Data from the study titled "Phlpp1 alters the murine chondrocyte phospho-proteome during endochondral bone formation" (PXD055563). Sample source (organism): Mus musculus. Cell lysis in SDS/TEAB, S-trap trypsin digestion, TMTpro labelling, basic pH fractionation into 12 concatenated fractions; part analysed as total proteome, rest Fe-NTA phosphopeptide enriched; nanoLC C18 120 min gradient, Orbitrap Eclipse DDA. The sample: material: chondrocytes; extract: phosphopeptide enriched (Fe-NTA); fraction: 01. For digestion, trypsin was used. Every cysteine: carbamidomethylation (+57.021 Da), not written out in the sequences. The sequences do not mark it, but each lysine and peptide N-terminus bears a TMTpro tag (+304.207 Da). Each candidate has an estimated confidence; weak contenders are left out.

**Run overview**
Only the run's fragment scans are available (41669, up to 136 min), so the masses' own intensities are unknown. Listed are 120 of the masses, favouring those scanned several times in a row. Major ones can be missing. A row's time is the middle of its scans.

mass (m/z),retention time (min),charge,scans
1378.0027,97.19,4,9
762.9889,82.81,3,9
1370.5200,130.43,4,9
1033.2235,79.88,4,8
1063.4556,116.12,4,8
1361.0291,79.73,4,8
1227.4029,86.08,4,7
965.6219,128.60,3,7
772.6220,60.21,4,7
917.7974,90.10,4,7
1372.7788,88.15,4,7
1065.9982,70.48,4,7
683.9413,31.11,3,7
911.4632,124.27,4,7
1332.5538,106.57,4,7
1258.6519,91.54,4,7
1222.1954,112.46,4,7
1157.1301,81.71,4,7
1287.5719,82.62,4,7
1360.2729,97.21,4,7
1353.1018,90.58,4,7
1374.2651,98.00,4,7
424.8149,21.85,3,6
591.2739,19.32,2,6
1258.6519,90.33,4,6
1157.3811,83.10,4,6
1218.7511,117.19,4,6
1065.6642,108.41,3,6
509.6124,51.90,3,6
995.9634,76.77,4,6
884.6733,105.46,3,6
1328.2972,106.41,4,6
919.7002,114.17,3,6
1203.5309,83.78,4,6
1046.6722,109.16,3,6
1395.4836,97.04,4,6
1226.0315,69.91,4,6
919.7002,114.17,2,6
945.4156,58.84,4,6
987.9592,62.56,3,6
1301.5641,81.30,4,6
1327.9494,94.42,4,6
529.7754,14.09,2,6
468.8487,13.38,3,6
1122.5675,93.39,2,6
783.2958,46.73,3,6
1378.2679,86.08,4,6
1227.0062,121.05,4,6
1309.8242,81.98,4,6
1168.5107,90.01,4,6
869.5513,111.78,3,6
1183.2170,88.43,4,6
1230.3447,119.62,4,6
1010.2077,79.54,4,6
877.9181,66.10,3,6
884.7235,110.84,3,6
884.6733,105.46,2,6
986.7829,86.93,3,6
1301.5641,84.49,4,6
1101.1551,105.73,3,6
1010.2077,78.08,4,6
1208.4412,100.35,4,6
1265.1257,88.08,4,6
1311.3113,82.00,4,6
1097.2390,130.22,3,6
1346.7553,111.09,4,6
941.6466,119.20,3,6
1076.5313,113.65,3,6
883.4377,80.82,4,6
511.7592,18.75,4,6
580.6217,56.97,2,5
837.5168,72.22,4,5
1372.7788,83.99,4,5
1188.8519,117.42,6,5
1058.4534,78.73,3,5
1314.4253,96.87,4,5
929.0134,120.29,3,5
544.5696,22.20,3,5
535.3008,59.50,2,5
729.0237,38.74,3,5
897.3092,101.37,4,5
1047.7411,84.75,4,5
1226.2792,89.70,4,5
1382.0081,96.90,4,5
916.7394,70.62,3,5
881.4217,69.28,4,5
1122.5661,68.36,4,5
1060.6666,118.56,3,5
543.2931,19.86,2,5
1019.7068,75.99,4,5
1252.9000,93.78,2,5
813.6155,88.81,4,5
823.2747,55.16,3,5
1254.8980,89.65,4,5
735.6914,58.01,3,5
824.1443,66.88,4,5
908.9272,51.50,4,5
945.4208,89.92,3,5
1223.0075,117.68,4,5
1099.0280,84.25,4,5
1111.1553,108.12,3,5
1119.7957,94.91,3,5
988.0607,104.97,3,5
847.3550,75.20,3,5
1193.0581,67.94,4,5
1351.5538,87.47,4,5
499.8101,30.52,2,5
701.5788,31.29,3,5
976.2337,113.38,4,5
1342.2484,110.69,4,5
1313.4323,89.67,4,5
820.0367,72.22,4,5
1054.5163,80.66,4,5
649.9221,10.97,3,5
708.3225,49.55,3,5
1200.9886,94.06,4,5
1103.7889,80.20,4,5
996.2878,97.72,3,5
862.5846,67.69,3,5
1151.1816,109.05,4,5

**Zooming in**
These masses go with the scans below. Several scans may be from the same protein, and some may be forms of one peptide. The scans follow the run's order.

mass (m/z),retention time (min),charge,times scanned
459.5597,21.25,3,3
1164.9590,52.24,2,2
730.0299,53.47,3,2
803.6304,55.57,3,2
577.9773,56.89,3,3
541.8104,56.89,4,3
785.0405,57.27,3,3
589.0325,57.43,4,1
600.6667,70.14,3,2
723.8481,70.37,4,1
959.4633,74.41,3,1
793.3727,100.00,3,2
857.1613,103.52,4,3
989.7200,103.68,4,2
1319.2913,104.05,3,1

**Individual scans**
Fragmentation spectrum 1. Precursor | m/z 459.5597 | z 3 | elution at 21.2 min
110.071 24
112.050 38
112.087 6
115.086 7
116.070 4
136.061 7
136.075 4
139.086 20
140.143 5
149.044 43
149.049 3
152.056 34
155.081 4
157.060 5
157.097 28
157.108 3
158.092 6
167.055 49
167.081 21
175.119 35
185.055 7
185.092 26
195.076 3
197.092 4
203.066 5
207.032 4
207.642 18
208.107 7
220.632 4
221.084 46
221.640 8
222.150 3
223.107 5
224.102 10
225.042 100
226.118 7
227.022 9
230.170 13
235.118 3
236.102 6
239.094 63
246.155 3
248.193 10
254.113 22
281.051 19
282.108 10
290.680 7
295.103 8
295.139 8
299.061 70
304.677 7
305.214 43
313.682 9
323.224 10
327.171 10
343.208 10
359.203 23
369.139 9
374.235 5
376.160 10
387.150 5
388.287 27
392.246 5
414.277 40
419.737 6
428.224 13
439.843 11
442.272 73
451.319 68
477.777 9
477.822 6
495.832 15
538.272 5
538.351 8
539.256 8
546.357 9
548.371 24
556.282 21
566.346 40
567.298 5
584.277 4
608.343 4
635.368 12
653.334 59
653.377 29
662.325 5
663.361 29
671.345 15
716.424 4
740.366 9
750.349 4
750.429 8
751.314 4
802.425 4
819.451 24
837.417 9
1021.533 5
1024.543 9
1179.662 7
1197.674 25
Marked peaks:
175.119,y1 +R
359.203,y3 +PS
751.314,y6 +PQS[+79.9663]
376.160,y6^2
442.272,b1 +H
221.640,b1^2
313.682,b3^2 +PS
157.108,y1-H2O
158.092,y1-NH3
428.224,y4-H3PO4
556.282,y5-H3PO4
653.334,y6-H3PO4
327.171,y6-H3PO4^2
740.366,y7-H3PO4
837.417,y8-H3PO4
608.343,b3-H2O
304.677,b3-H2O^2
414.277,a1
110.071,immonium H
112.087,immonium R-NH3
305.214,cleaved tag
Interpretation: HPSPQS[+79.9663]PSR 0.98

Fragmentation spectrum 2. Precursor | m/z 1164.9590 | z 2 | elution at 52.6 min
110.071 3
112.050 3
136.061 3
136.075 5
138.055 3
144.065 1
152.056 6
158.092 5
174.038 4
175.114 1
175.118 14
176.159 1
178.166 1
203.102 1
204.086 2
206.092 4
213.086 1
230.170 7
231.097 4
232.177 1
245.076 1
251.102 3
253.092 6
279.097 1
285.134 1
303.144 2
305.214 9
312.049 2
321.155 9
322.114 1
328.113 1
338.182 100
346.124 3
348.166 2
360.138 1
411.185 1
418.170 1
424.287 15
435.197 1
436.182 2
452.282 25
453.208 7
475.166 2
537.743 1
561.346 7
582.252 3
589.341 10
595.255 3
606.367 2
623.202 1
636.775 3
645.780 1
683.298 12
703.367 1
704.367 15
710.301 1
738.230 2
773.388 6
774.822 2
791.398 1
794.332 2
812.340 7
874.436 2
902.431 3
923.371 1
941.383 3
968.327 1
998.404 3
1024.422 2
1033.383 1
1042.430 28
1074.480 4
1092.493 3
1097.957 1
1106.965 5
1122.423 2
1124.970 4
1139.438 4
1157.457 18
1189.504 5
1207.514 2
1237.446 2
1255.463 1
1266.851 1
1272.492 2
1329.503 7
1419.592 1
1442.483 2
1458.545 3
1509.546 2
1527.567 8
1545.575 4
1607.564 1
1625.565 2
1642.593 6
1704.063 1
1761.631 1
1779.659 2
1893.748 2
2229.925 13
Marked peaks:
175.118,y1 +R
338.182,y2 +Y
453.208,y3 +D
582.252,y4 +E
683.298,y5 +T
812.340,y6 +E
941.383,y7 +E
1042.430,y8 +T
1157.457,y9 +D
1272.492,y10 +D
1329.503,y11 +G
1458.545,y12 +E
452.282,b1 +F
589.341,b2 +H
704.367,b3 +D
158.092,y1-NH3
321.155,y2-NH3
435.197,y3-H2O
436.182,y3-NH3
794.332,y6-H2O
923.371,y7-H2O
1024.422,y8-H2O
1139.438,y9-H2O
1255.463,y10-NH3
1527.567,y13-H3PO4
1642.593,y14-H3PO4
1779.659,y15-H3PO4
773.388,b4-H3PO4
902.431,b5-H3PO4
1074.480,b7-H3PO4
1189.504,b8-H3PO4
595.255,b8-H3PO4^2
645.780,b9-H3PO4^2
1419.592,b10-H3PO4
710.301,b10-H3PO4^2
774.822,b11-H3PO4^2
1893.748,b14-H3PO4
424.287,a1
561.346,a2
203.102,internal TE-CO
213.086,internal TE-H2O
231.097,internal TE
245.076,internal ED
251.102,internal DY-CO
253.092,internal HD
279.097,internal DY
328.113,internal DTE-H2O
346.124,internal DTE
360.138,internal TEE
475.166,internal DTEE
110.071,immonium H
136.075,immonium Y
305.214,cleaved tag
Interpretation: FHDS[+79.9663]EGDDTEETEDYR 0.99

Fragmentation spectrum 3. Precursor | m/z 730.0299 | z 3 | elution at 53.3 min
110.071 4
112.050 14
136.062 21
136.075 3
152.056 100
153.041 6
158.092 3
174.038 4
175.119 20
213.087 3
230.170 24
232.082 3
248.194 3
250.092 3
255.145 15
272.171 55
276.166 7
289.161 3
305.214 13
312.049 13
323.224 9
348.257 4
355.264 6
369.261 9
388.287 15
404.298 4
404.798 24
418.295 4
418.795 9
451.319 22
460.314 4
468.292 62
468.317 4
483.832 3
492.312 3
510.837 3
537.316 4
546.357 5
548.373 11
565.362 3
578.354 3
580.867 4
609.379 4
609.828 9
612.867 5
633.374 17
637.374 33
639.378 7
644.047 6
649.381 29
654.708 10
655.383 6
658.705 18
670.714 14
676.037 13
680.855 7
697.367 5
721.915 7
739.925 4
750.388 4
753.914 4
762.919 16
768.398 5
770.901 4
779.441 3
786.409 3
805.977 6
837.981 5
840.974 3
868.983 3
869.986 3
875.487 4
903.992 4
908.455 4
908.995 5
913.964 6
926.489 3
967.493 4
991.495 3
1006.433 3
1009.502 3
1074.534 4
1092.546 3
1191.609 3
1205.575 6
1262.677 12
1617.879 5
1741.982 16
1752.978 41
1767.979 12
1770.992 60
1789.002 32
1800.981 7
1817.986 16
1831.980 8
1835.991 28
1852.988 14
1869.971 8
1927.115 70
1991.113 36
Marked peaks:
175.119,y1 +R
272.171,y2 +P
468.292,y4 +PV
369.261,b1^2 +K
418.795,b2^2 +V
492.312,b3^2 +M[+15.9949]
578.354,b5^2 +TA
158.092,y1-NH3
255.145,y2-NH3
537.316,y5-H3PO4
768.398,y8-H3PO4
1006.433,y10-H3PO4
612.867,b6-H3PO4^2
697.367,precursor-H3PO4^3
305.214,cleaved tag
Interpretation: KVM[+15.9949]TAS[+79.9663]GSSS[+79.9663]PVPR 0.90

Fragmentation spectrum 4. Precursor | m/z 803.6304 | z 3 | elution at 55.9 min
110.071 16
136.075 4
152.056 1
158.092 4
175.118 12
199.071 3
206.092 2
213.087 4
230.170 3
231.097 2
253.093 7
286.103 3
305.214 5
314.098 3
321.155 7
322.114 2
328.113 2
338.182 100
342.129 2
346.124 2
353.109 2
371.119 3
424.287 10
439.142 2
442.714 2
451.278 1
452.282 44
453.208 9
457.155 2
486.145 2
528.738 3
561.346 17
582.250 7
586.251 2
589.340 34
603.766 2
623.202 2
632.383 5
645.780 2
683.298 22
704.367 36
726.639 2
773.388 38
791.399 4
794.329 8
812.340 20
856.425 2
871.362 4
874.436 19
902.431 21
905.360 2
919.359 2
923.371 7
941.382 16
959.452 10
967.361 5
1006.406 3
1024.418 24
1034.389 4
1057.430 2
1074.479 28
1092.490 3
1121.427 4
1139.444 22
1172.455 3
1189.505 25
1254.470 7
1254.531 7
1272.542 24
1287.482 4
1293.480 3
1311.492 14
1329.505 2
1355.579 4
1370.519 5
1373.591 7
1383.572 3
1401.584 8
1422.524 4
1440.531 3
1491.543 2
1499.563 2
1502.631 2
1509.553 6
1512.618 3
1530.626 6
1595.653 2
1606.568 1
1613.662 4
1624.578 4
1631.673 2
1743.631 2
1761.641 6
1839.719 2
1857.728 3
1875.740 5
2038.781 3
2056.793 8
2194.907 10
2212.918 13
Against scan 2, the neutral mass is about 79.97 Da heavier. The peaks in common include scan 2's b3, y1, y2, y3, y4, y5, y6 and y7.
Marked peaks:
175.118,y1 +R
338.182,y2 +Y
453.208,y3 +D
582.250,y4 +E
683.298,y5 +T
812.340,y6 +E
941.382,y7 +E
452.282,b1 +F
589.340,b2 +H
704.367,b3 +D
871.362,b4 +S[+79.9663]
1057.430,b6 +EG
1172.455,b7 +D
1287.482,b8 +D
158.092,y1-NH3
321.155,y2-NH3
794.329,y6-H2O
923.371,y7-H2O
1024.418,y8-H3PO4
1139.444,y9-H3PO4
1254.470,y10-H3PO4
1311.492,y11-H3PO4
1440.531,y12-H3PO4
773.388,b4-H3PO4
902.431,b5-H3PO4
959.452,b6-H3PO4
1074.479,b7-H3PO4
1189.505,b8-H3PO4
1370.519,b9-H3PO4
1499.563,b10-H3PO4
424.287,a1
561.346,a2
213.087,internal ET-H2O
231.097,internal ET
253.093,internal HD
328.113,internal TED-H2O
346.124,internal TED
110.071,immonium H
136.075,immonium Y
305.214,cleaved tag
Interpretation: FHDS[+79.9663]EGDDT[+79.9663]EETEDYR 0.99

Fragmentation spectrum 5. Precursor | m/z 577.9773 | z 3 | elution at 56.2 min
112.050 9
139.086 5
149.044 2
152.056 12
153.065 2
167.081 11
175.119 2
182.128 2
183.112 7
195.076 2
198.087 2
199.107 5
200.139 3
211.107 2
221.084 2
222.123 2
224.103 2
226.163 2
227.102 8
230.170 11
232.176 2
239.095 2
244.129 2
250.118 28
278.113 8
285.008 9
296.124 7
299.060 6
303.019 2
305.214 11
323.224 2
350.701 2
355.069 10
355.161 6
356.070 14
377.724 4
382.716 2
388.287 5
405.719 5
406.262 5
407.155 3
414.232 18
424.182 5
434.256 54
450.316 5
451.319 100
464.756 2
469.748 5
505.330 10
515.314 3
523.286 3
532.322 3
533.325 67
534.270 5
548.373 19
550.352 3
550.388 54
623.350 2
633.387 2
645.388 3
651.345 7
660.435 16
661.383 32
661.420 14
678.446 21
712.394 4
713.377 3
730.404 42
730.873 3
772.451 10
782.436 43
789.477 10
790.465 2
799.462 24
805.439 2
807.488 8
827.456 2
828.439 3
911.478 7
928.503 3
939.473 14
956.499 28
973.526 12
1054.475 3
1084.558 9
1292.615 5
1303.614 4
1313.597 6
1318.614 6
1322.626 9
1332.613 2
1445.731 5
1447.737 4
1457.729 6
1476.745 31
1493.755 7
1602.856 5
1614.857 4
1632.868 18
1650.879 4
Marked peaks:
451.319,y1 +K
226.163,y1^2
550.388,y2 +V
678.446,y3 +Q
807.488,y4 +E
434.256,b1 +E
533.325,b2 +V
661.383,b3 +Q
1054.475,b6 +S[+79.9663]PE
660.435,y3-H2O
661.420,y3-NH3
789.477,y4-H2O
790.465,y4-NH3
515.314,b2-H2O
730.404,b4-H3PO4
827.456,b5-H3PO4
956.499,b6-H3PO4
1084.558,b7-H3PO4
406.262,a1
505.330,a2
633.387,a3
199.107,internal PE-CO
227.102,internal PE
355.161,internal PEQ
305.214,cleaved tag
Interpretation: EVQS[+79.9663]PEQVK 0.99

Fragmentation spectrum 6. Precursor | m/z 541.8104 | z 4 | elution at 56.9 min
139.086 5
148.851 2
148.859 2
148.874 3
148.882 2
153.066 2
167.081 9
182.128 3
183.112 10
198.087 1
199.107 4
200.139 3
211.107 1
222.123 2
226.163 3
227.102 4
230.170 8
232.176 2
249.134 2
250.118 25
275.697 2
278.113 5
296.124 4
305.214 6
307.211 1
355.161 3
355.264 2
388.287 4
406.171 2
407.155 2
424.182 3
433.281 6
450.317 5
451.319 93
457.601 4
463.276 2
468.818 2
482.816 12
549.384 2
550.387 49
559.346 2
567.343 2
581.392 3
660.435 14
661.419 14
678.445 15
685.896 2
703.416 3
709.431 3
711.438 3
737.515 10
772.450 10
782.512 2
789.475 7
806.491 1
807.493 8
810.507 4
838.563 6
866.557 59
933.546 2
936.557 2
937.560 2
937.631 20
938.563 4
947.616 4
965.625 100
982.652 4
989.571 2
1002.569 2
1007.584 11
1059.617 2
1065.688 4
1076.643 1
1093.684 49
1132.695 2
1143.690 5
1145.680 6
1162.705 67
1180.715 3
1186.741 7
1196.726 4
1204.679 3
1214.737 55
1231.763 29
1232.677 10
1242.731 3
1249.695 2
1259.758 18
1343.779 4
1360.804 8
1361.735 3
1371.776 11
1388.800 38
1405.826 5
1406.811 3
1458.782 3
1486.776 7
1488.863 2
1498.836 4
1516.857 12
Against scan 5, this peptide measures about 432.30 Da heavier. The peaks in common include that scan's y1, y1^2, y2, y3 and y4. Shifted by that mass: that scan's b1 to 866.557 (b2 here), b2 to 965.625 (b3 here), b3 to 1093.684 (b4 here), b6 to 1486.776 (b7 here).
Marked peaks:
451.319,y1 +K
226.163,y1^2
550.387,y2 +V
275.697,y2^2
678.445,y3 +Q
807.493,y4 +E
737.515,b1 +K
866.557,b2 +E
965.625,b3 +V
1093.684,b4 +Q
1486.776,b7 +S[+79.9663]PE
660.435,y3-H2O
661.419,y3-NH3
789.475,y4-H2O
947.616,b3-H2O
1162.705,b5-H3PO4
1259.758,b6-H3PO4
1388.800,b7-H3PO4
1516.857,b8-H3PO4
838.563,a2
937.631,a3
1065.688,a4
1458.782,a7
199.107,internal PE-CO
227.102,internal PE
355.161,internal PEQ
305.214,cleaved tag
Interpretation: KEVQS[+79.9663]PEQVK 0.99

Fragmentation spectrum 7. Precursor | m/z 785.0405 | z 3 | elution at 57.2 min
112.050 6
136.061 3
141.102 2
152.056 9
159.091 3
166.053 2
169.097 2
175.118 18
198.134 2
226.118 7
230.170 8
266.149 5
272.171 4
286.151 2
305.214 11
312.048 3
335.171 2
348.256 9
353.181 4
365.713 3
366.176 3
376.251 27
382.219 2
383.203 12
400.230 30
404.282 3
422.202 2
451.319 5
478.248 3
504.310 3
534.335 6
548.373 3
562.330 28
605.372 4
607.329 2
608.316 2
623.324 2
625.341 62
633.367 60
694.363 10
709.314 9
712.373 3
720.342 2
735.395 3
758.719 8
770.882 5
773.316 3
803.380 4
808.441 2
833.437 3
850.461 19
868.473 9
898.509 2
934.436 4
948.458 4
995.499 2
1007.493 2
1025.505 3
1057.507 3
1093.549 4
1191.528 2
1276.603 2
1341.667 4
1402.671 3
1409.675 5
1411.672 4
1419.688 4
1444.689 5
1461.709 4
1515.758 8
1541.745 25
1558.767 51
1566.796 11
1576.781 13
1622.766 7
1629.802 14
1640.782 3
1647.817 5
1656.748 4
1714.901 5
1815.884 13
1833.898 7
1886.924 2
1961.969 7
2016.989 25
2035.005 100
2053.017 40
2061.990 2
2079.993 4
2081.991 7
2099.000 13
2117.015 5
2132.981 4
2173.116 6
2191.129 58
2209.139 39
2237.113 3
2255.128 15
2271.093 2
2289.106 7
Marked peaks:
175.118,y1 +R
400.230,y3 +PQ
625.341,y5 +PQ
376.251,b1 +A
562.330,b2 +W
633.367,b3 +A
898.509,b6 +PPA
286.151,y2-NH3
382.219,y3-H2O
383.203,y3-NH3
608.316,y5-NH3
694.363,y6-H3PO4
850.461,y7-H3PO4
1622.766,y15-H3PO4
1656.748,y15-CH4SO
1341.667,b11-CH4SO
348.256,a1
534.335,a2
605.372,a3
266.149,internal APP
353.181,internal PPAS
159.091,immonium W
305.214,cleaved tag
Interpretation: AWAPPASSM[+15.9949]ADRS[+79.9663]PQPQR 0.40; or AWAPPAS[+79.9663]SM[+15.9949]ADRSPQPQR 0.35; or AWAPPASS[+79.9663]M[+15.9949]ADRSPQPQR 0.20

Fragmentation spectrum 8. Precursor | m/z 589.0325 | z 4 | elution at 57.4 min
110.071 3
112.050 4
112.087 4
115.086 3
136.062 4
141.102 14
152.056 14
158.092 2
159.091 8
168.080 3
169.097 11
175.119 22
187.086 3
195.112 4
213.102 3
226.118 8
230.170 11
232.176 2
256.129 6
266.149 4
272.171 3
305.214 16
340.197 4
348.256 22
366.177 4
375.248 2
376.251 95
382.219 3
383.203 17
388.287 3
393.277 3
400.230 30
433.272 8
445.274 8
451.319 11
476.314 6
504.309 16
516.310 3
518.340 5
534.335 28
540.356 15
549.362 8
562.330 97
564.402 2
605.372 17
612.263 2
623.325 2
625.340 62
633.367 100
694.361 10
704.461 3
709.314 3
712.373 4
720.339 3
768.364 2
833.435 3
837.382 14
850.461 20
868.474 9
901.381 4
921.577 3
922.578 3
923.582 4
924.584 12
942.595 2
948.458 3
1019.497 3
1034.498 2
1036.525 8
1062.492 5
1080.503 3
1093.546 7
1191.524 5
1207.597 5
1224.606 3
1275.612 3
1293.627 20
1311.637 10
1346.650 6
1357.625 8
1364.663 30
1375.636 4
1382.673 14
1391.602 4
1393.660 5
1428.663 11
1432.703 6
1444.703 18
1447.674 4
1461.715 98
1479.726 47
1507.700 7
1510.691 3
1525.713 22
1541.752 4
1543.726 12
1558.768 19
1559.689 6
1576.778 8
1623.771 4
Marked peaks:
175.119,y1 +R
400.230,y3 +PQ
625.340,y5 +PQ
712.373,y6 +S
868.474,y7 +R
376.251,b1 +A
562.330,b2 +W
633.367,b3 +A
158.092,y1-NH3
382.219,y3-H2O
383.203,y3-NH3
694.361,y6-H2O
850.461,y7-H2O
1036.525,y9-H2O
1224.606,y11-CH4SO
1357.625,y12-H3PO4
1391.602,y12-CH4SO
1428.663,y13-H3PO4
1525.713,y14-H3PO4
1559.689,y14-CH4SO
348.256,a1
534.335,a2
605.372,a3
141.102,internal AP-CO
169.097,internal AP
195.112,internal PP
226.118,internal PQ
266.149,internal APP
112.087,immonium R-NH3
159.091,immonium W
305.214,cleaved tag
Interpretation: AWAPPAS[+79.9663]SM[+15.9949]ADRSPQPQR 0.45; or AWAPPASSM[+15.9949]ADRS[+79.9663]PQPQR 0.30; or AWAPPASS[+79.9663]M[+15.9949]ADRSPQPQR 0.25

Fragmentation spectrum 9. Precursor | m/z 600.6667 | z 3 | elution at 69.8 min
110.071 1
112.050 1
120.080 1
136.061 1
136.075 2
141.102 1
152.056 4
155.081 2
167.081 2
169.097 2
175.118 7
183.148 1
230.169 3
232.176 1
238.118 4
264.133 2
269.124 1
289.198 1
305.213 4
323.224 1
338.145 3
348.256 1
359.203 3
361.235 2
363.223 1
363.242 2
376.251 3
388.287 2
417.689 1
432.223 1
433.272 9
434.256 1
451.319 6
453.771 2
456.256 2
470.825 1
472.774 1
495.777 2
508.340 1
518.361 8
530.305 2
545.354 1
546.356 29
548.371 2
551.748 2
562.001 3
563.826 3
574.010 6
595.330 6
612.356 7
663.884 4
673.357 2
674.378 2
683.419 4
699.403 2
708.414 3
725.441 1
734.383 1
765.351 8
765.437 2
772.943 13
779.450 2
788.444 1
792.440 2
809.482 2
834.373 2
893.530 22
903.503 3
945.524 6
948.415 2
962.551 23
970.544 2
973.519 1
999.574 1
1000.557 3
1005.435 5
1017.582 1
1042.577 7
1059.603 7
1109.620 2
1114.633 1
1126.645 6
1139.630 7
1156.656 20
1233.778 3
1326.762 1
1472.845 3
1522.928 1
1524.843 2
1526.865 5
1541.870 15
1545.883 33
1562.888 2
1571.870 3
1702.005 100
Marked peaks:
175.118,y1 +R
359.203,y3 +PS
612.356,y5 +PR
725.441,y6 +L
363.223,y6^2
893.530,y8 +PA
376.251,b1 +A
433.272,b2 +G
546.356,b3 +L
595.330,y5-NH3
708.414,y6-NH3
779.450,y7-NH3
962.551,y9-H3PO4
1059.603,y10-H3PO4
530.305,y10-H3PO4^2
1156.656,y11-H3PO4
1326.762,y13-H3PO4
663.884,y13-H3PO4^2
809.482,b6-H3PO4
348.256,a1
518.361,a3
305.213,cleaved tag
Interpretation: AGLPPS[+79.9663]PALPRPSR 0.99

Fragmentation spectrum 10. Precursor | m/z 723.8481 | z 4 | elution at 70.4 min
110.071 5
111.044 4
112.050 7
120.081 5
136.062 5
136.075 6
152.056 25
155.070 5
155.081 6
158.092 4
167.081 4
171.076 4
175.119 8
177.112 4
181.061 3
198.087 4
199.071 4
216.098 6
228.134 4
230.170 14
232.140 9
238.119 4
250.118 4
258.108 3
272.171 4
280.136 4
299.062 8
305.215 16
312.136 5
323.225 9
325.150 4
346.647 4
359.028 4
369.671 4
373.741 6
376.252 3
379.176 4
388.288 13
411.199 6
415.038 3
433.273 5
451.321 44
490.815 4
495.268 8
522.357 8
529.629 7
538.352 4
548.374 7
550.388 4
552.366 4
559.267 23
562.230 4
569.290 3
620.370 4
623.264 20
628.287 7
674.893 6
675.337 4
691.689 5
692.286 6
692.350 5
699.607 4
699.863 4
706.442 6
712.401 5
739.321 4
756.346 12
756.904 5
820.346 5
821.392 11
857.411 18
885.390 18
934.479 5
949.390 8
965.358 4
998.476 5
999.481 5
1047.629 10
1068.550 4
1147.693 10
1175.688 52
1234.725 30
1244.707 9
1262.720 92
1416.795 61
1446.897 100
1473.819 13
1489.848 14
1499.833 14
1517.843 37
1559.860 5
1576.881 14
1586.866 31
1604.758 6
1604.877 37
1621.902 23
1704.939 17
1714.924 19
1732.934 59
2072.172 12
Marked peaks:
175.119,y1 +R
232.140,y2 +G
379.176,y3 +M[+15.9949]
623.264,y5 +PM[+15.9949]
312.136,y5^2
1047.629,b7
1175.688,b8 +Q
1262.720,b9 +S
1416.795,b11 +PG
1517.843,b12 +T
1604.877,b13 +S
1732.934,b14 +Q
158.092,y1-NH3
559.267,y5-CH4SO
280.136,y5-CH4SO^2
692.286,y6-H3PO4
346.647,y6-H3PO4^2
820.346,y7-H3PO4
949.390,y8-H3PO4
1244.707,b9-H2O
1499.833,b12-H2O
1586.866,b13-H2O
1714.924,b14-H2O
1147.693,a8
1234.725,a9
1489.848,a12
1576.881,a13
1704.939,a14
155.081,internal PG
198.087,internal QS-H2O
216.098,internal QS
258.108,internal EQ
120.081,immonium F
305.215,cleaved tag
Interpretation: TARPFGIQSPGTSQIEQS[+79.9663]PM[+15.9949]M[+15.9949]GR 0.99

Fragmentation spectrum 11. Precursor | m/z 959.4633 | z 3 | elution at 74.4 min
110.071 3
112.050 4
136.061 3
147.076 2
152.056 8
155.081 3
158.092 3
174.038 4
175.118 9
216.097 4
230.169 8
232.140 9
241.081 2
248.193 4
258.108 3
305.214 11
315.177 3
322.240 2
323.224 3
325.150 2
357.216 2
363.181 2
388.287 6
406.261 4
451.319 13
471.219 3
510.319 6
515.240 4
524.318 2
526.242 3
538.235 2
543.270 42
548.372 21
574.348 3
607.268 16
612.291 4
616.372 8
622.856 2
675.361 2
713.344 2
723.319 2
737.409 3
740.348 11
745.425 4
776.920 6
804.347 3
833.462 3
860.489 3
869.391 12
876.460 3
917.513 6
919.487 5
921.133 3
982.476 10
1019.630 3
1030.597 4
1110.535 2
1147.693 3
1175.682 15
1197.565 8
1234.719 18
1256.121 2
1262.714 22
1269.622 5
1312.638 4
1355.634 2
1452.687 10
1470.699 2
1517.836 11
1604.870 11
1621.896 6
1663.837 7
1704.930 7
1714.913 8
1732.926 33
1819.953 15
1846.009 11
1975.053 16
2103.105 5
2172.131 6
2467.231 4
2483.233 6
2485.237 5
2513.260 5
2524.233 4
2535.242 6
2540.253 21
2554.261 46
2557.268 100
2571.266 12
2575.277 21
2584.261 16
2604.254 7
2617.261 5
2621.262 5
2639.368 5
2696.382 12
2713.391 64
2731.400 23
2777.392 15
Against scan 10, the neutral mass is about 16.00 Da lighter. Recurring here: that scan's b8, b9, b12, b13, b14, y1 and y2. Shifted by that mass: that scan's y3 to 363.181, y5 to 607.268.
Marked peaks:
175.118,y1 +R
232.140,y2 +G
363.181,y3 +M
607.268,y5 +PM[+15.9949]
406.261,b1 +T
524.318,b7^2
1175.682,b8 +Q
1262.714,b9 +S
1517.836,b12 +PGT
1604.870,b13 +S
1732.926,b14 +Q
1846.009,b15 +I
1975.053,b16 +E
2103.105,b17 +Q
158.092,y1-NH3
543.270,y5-CH4SO
804.347,y7-H3PO4
616.372,b3-NH3
357.216,b4-NH3^2
860.489,b5-NH3
917.513,b6-NH3
1030.597,b7-NH3
622.856,b9-H2O^2
1714.913,b14-H2O
2172.131,b18-H3PO4
1147.693,a8
1234.719,a9
1704.930,a14
471.219,internal PGTSQ
305.214,cleaved tag
Interpretation: TARPFGIQSPGTSQIEQS[+79.9663]PM[+15.9949]MGR 0.90; or TARPFGIQSPGTSQIEQS[+79.9663]PMM[+15.9949]GR 0.05

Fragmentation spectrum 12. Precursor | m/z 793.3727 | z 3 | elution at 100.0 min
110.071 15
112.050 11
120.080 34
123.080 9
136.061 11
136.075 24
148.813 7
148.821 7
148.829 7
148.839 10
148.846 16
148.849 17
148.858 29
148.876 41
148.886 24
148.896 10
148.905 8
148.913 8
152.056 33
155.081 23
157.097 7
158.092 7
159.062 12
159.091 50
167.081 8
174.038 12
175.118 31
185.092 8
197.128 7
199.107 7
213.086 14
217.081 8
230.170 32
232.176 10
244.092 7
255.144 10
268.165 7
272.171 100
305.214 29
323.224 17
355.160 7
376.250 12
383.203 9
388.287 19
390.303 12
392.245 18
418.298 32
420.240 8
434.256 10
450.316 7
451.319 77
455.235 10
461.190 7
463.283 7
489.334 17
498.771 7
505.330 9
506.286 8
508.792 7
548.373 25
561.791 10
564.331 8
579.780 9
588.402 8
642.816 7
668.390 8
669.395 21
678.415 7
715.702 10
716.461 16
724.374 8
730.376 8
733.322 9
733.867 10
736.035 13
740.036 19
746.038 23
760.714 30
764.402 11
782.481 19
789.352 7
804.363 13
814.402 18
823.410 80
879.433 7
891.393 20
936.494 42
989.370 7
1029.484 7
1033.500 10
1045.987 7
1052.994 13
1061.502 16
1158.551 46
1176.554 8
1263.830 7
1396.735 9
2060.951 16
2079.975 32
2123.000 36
Marked peaks:
175.118,y1 +R
272.171,y2 +P
989.370,y8
392.245,b1 +S
463.283,b2 +A
564.331,b3 +T
823.410,b6 +SGD
936.494,b7 +I
158.092,y1-NH3
255.144,y2-NH3
455.235,y4-H3PO4
733.322,y6-H3PO4
804.363,y7-H3PO4
891.393,y8-H3PO4
1061.502,y10-H3PO4
1158.551,y11-H3PO4
579.780,y11-H3PO4^2
760.714,precursor-H3PO4^3
268.165,internal PGL
136.075,immonium Y
159.091,immonium W
305.214,cleaved tag
Interpretation: SATSGDIWPGLSAYDNS[+79.9663]PR 0.99

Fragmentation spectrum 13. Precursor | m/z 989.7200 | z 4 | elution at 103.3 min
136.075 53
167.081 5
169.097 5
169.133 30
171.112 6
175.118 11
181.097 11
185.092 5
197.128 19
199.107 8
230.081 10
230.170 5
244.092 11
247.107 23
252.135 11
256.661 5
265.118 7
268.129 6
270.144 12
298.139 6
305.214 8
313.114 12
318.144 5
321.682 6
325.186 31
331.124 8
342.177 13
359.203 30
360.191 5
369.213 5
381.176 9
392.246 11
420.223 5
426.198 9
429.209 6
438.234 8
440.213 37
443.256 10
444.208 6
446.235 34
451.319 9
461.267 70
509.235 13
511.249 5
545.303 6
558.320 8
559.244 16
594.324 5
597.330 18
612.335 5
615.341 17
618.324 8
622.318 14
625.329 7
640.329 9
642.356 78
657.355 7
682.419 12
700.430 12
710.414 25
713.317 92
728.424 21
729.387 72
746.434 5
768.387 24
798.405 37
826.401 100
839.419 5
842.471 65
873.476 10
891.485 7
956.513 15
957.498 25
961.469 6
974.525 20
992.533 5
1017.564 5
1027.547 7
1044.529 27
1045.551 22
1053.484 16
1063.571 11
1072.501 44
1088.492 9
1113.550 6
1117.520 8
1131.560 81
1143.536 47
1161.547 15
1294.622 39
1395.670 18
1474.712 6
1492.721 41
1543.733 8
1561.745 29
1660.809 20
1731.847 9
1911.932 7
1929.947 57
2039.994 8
Marked peaks:
175.118,y1 +R
359.203,y3 +PS
446.235,y4 +S
545.303,y5 +V
642.356,y6 +P
321.682,y6^2
729.387,y7 +S
842.471,y8 +I
957.498,y9 +D
1044.529,y10 +S
1131.560,y11 +S
1294.622,y12 +Y
1395.670,y13 +T
1492.721,y14 +P
392.246,b1 +S
559.244,b2 +S[+79.9663]
713.317,b4 +PG
826.401,b5 +L
1161.547,b8 +YTA
342.177,y3-NH3
429.209,y4-NH3
625.329,y6-NH3
1113.550,y11-H2O
1474.712,y14-H2O
1561.745,y15-H3PO4
1660.809,y16-H3PO4
1731.847,y17-H3PO4
1929.947,y19-H3PO4
461.267,b2-H3PO4
558.320,b3-H3PO4
615.341,b4-H3PO4
728.424,b5-H3PO4
891.485,b6-H3PO4
992.533,b7-H3PO4
1072.501,b7-H2O
1063.571,b8-H3PO4
1143.536,b8-H2O
798.405,a5
167.081,internal SP-H2O
169.097,internal AP
169.133,internal PV-CO
171.112,internal GL
181.097,internal PT-H2O
185.092,internal SP
197.128,internal PV
199.107,internal PT
244.092,internal QD
247.107,internal YT-H2O
252.135,internal TAP-H2O
265.118,internal YT
270.144,internal TAP
313.114,internal QDS-H2O
325.186,internal PVQ
331.124,internal QDS
369.213,internal TAPV
440.213,internal PVQD
444.208,internal QDSL
640.329,internal PVQDSL
136.075,immonium Y
305.214,cleaved tag
Interpretation: SS[+79.9663]PGLYTAPVQDSLQPTAVS[+79.9663]PTYSSDISPVSPSR 0.98

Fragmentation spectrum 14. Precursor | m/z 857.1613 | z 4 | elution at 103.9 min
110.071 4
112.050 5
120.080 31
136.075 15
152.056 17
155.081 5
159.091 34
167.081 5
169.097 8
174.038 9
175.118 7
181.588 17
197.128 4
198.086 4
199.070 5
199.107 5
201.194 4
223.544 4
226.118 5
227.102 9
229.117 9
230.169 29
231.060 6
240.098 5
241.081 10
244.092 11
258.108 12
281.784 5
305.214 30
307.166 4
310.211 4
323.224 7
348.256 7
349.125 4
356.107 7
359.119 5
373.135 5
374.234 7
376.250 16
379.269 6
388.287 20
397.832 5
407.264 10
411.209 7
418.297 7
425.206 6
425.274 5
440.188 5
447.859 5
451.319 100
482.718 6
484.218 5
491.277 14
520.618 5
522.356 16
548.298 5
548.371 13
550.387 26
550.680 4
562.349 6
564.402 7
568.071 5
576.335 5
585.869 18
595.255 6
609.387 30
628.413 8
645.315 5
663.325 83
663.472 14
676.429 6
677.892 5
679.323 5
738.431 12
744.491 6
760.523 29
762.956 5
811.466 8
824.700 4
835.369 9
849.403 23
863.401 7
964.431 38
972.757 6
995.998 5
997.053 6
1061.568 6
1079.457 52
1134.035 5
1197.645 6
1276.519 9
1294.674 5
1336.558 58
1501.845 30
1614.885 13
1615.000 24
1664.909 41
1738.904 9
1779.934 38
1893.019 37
Marked peaks:
451.319,y1 +K
522.356,y2 +A
609.387,y3 +S
738.431,y4 +E
585.869,y5^2 +K
995.998,y11^2
376.250,b1 +A
491.277,b2 +D
548.298,b3 +G
663.325,b4 +D
849.403,b5 +W
964.431,b6 +D
1079.457,b7 +D
1336.558,b9 +QE
677.892,y7-H3PO4^2
1501.845,y8-H3PO4
1664.909,y9-H3PO4
1779.934,y10-H3PO4
1893.019,y11-H3PO4
645.315,b4-H2O
348.256,a1
229.117,internal EV
231.060,internal DD
240.098,internal QE-H2O
244.092,internal DQ
258.108,internal QE
359.119,internal DDQ
373.135,internal DQE
562.349,internal KE
120.080,immonium F
136.075,immonium Y
159.091,immonium W
305.214,cleaved tag
Interpretation: ADGDWDDQEVLDYFS[+79.9663]DKESAK 0.99

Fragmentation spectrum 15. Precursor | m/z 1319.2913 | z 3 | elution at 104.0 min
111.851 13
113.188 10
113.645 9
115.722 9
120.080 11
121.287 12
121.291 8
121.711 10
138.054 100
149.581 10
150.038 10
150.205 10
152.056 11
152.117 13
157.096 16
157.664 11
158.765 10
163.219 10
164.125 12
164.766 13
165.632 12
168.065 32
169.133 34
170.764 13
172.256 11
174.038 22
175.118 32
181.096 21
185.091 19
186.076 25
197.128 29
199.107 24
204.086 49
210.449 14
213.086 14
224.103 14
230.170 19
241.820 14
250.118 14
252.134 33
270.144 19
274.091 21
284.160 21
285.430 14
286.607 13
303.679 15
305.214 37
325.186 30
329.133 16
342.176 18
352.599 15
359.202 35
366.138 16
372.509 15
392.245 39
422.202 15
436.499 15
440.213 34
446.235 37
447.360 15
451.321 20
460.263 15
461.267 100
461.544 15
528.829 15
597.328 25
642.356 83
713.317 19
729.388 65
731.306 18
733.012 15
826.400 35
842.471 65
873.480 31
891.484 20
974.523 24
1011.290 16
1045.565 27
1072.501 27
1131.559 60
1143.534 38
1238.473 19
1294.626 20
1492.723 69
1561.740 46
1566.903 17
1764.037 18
The same neutral mass as scan 13, in a different charge state. A modification may sit on another residue here, which would move the fragments between the two sites. Recurring here: scan 13's y3, y4, y6, y7, y8, y11, y12 and y14.
Marked peaks:
175.118,y1 +R
359.202,y3 +PS
446.235,y4 +S
642.356,y6 +PV
729.388,y7 +S
842.471,y8 +I
1131.559,y11 +SSD
1294.626,y12 +Y
1492.723,y14 +PT
392.245,b1 +S
713.317,b4 +S[+79.9663]PG
826.400,b5 +L
342.176,y3-NH3
1561.740,y15-H2O
461.267,b2-H3PO4
891.484,b6-H3PO4
1072.501,b7-H3PO4
1143.534,b8-H3PO4
252.134,internal PTA-H2O
270.144,internal PTA
284.160,internal VSP
325.186,internal PVQ
440.213,internal PVQD
305.214,cleaved tag
Interpretation: SS[+79.9663]PGLYT[+79.9663]APVQDSLQPTAVSPTYSSDISPVSPSR 0.50; or SS[+79.9663]PGLYTAPVQDSLQPTAVS[+79.9663]PTYSSDISPVSPSR 0.30; or something else 0.20

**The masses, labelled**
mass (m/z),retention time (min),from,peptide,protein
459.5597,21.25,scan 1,HPSPQS[+79.9663]PSR,Synpo
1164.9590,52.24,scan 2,FHDS[+79.9663]EGDDTEETEDYR,Bclaf1
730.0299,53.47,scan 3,KVM[+15.9949]TAS[+79.9663]GSSS[+79.9663]PVPR,Synpo
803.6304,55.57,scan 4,FHDS[+79.9663]EGDDT[+79.9663]EETEDYR,Bclaf1
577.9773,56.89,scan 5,EVQS[+79.9663]PEQVK,Bclaf1
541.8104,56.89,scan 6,KEVQS[+79.9663]PEQVK,Bclaf1
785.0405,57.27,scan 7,AWAPPASSM[+15.9949]ADRS[+79.9663]PQPQR (site uncertain),Synpo
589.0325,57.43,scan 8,AWAPPAS[+79.9663]SM[+15.9949]ADRSPQPQR (site uncertain),Synpo
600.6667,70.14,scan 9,AGLPPS[+79.9663]PALPRPSR,Synpo
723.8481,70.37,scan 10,TARPFGIQSPGTSQIEQS[+79.9663]PM[+15.9949]M[+15.9949]GR,Synpo
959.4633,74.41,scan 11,TARPFGIQSPGTSQIEQS[+79.9663]PM[+15.9949]MGR (site uncertain),Synpo
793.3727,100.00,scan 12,SATSGDIWPGLSAYDNS[+79.9663]PR,Bclaf1
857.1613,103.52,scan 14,ADGDWDDQEVLDYFS[+79.9663]DKESAK,Bclaf1
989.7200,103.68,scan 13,SS[+79.9663]PGLYTAPVQDSLQPTAVS[+79.9663]PTYSSDISPVSPSR,Synpo
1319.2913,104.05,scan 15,SS[+79.9663]PGLYT[+79.9663]APVQDSLQPTAVSPTYSSDISPVSPSR (site uncertain),Synpo

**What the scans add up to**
- Scans 1, 3, 7, 8, 9, 10, 11, 13 and 15: 6 peptides of Synaptopodin (Synpo, Q8CC35). These scans cover residues 109-122, 225-233, 471-493, 500-517 and 849-896 of its 929 residues.
- Scans 2, 4, 5, 6, 12 and 14: 5 peptides of Bcl-2-associated transcription factor 1 (Bclaf1, Q8K019). These scans cover residues 205-223, 369-389, 392-407 and 490-499 of its 919 residues.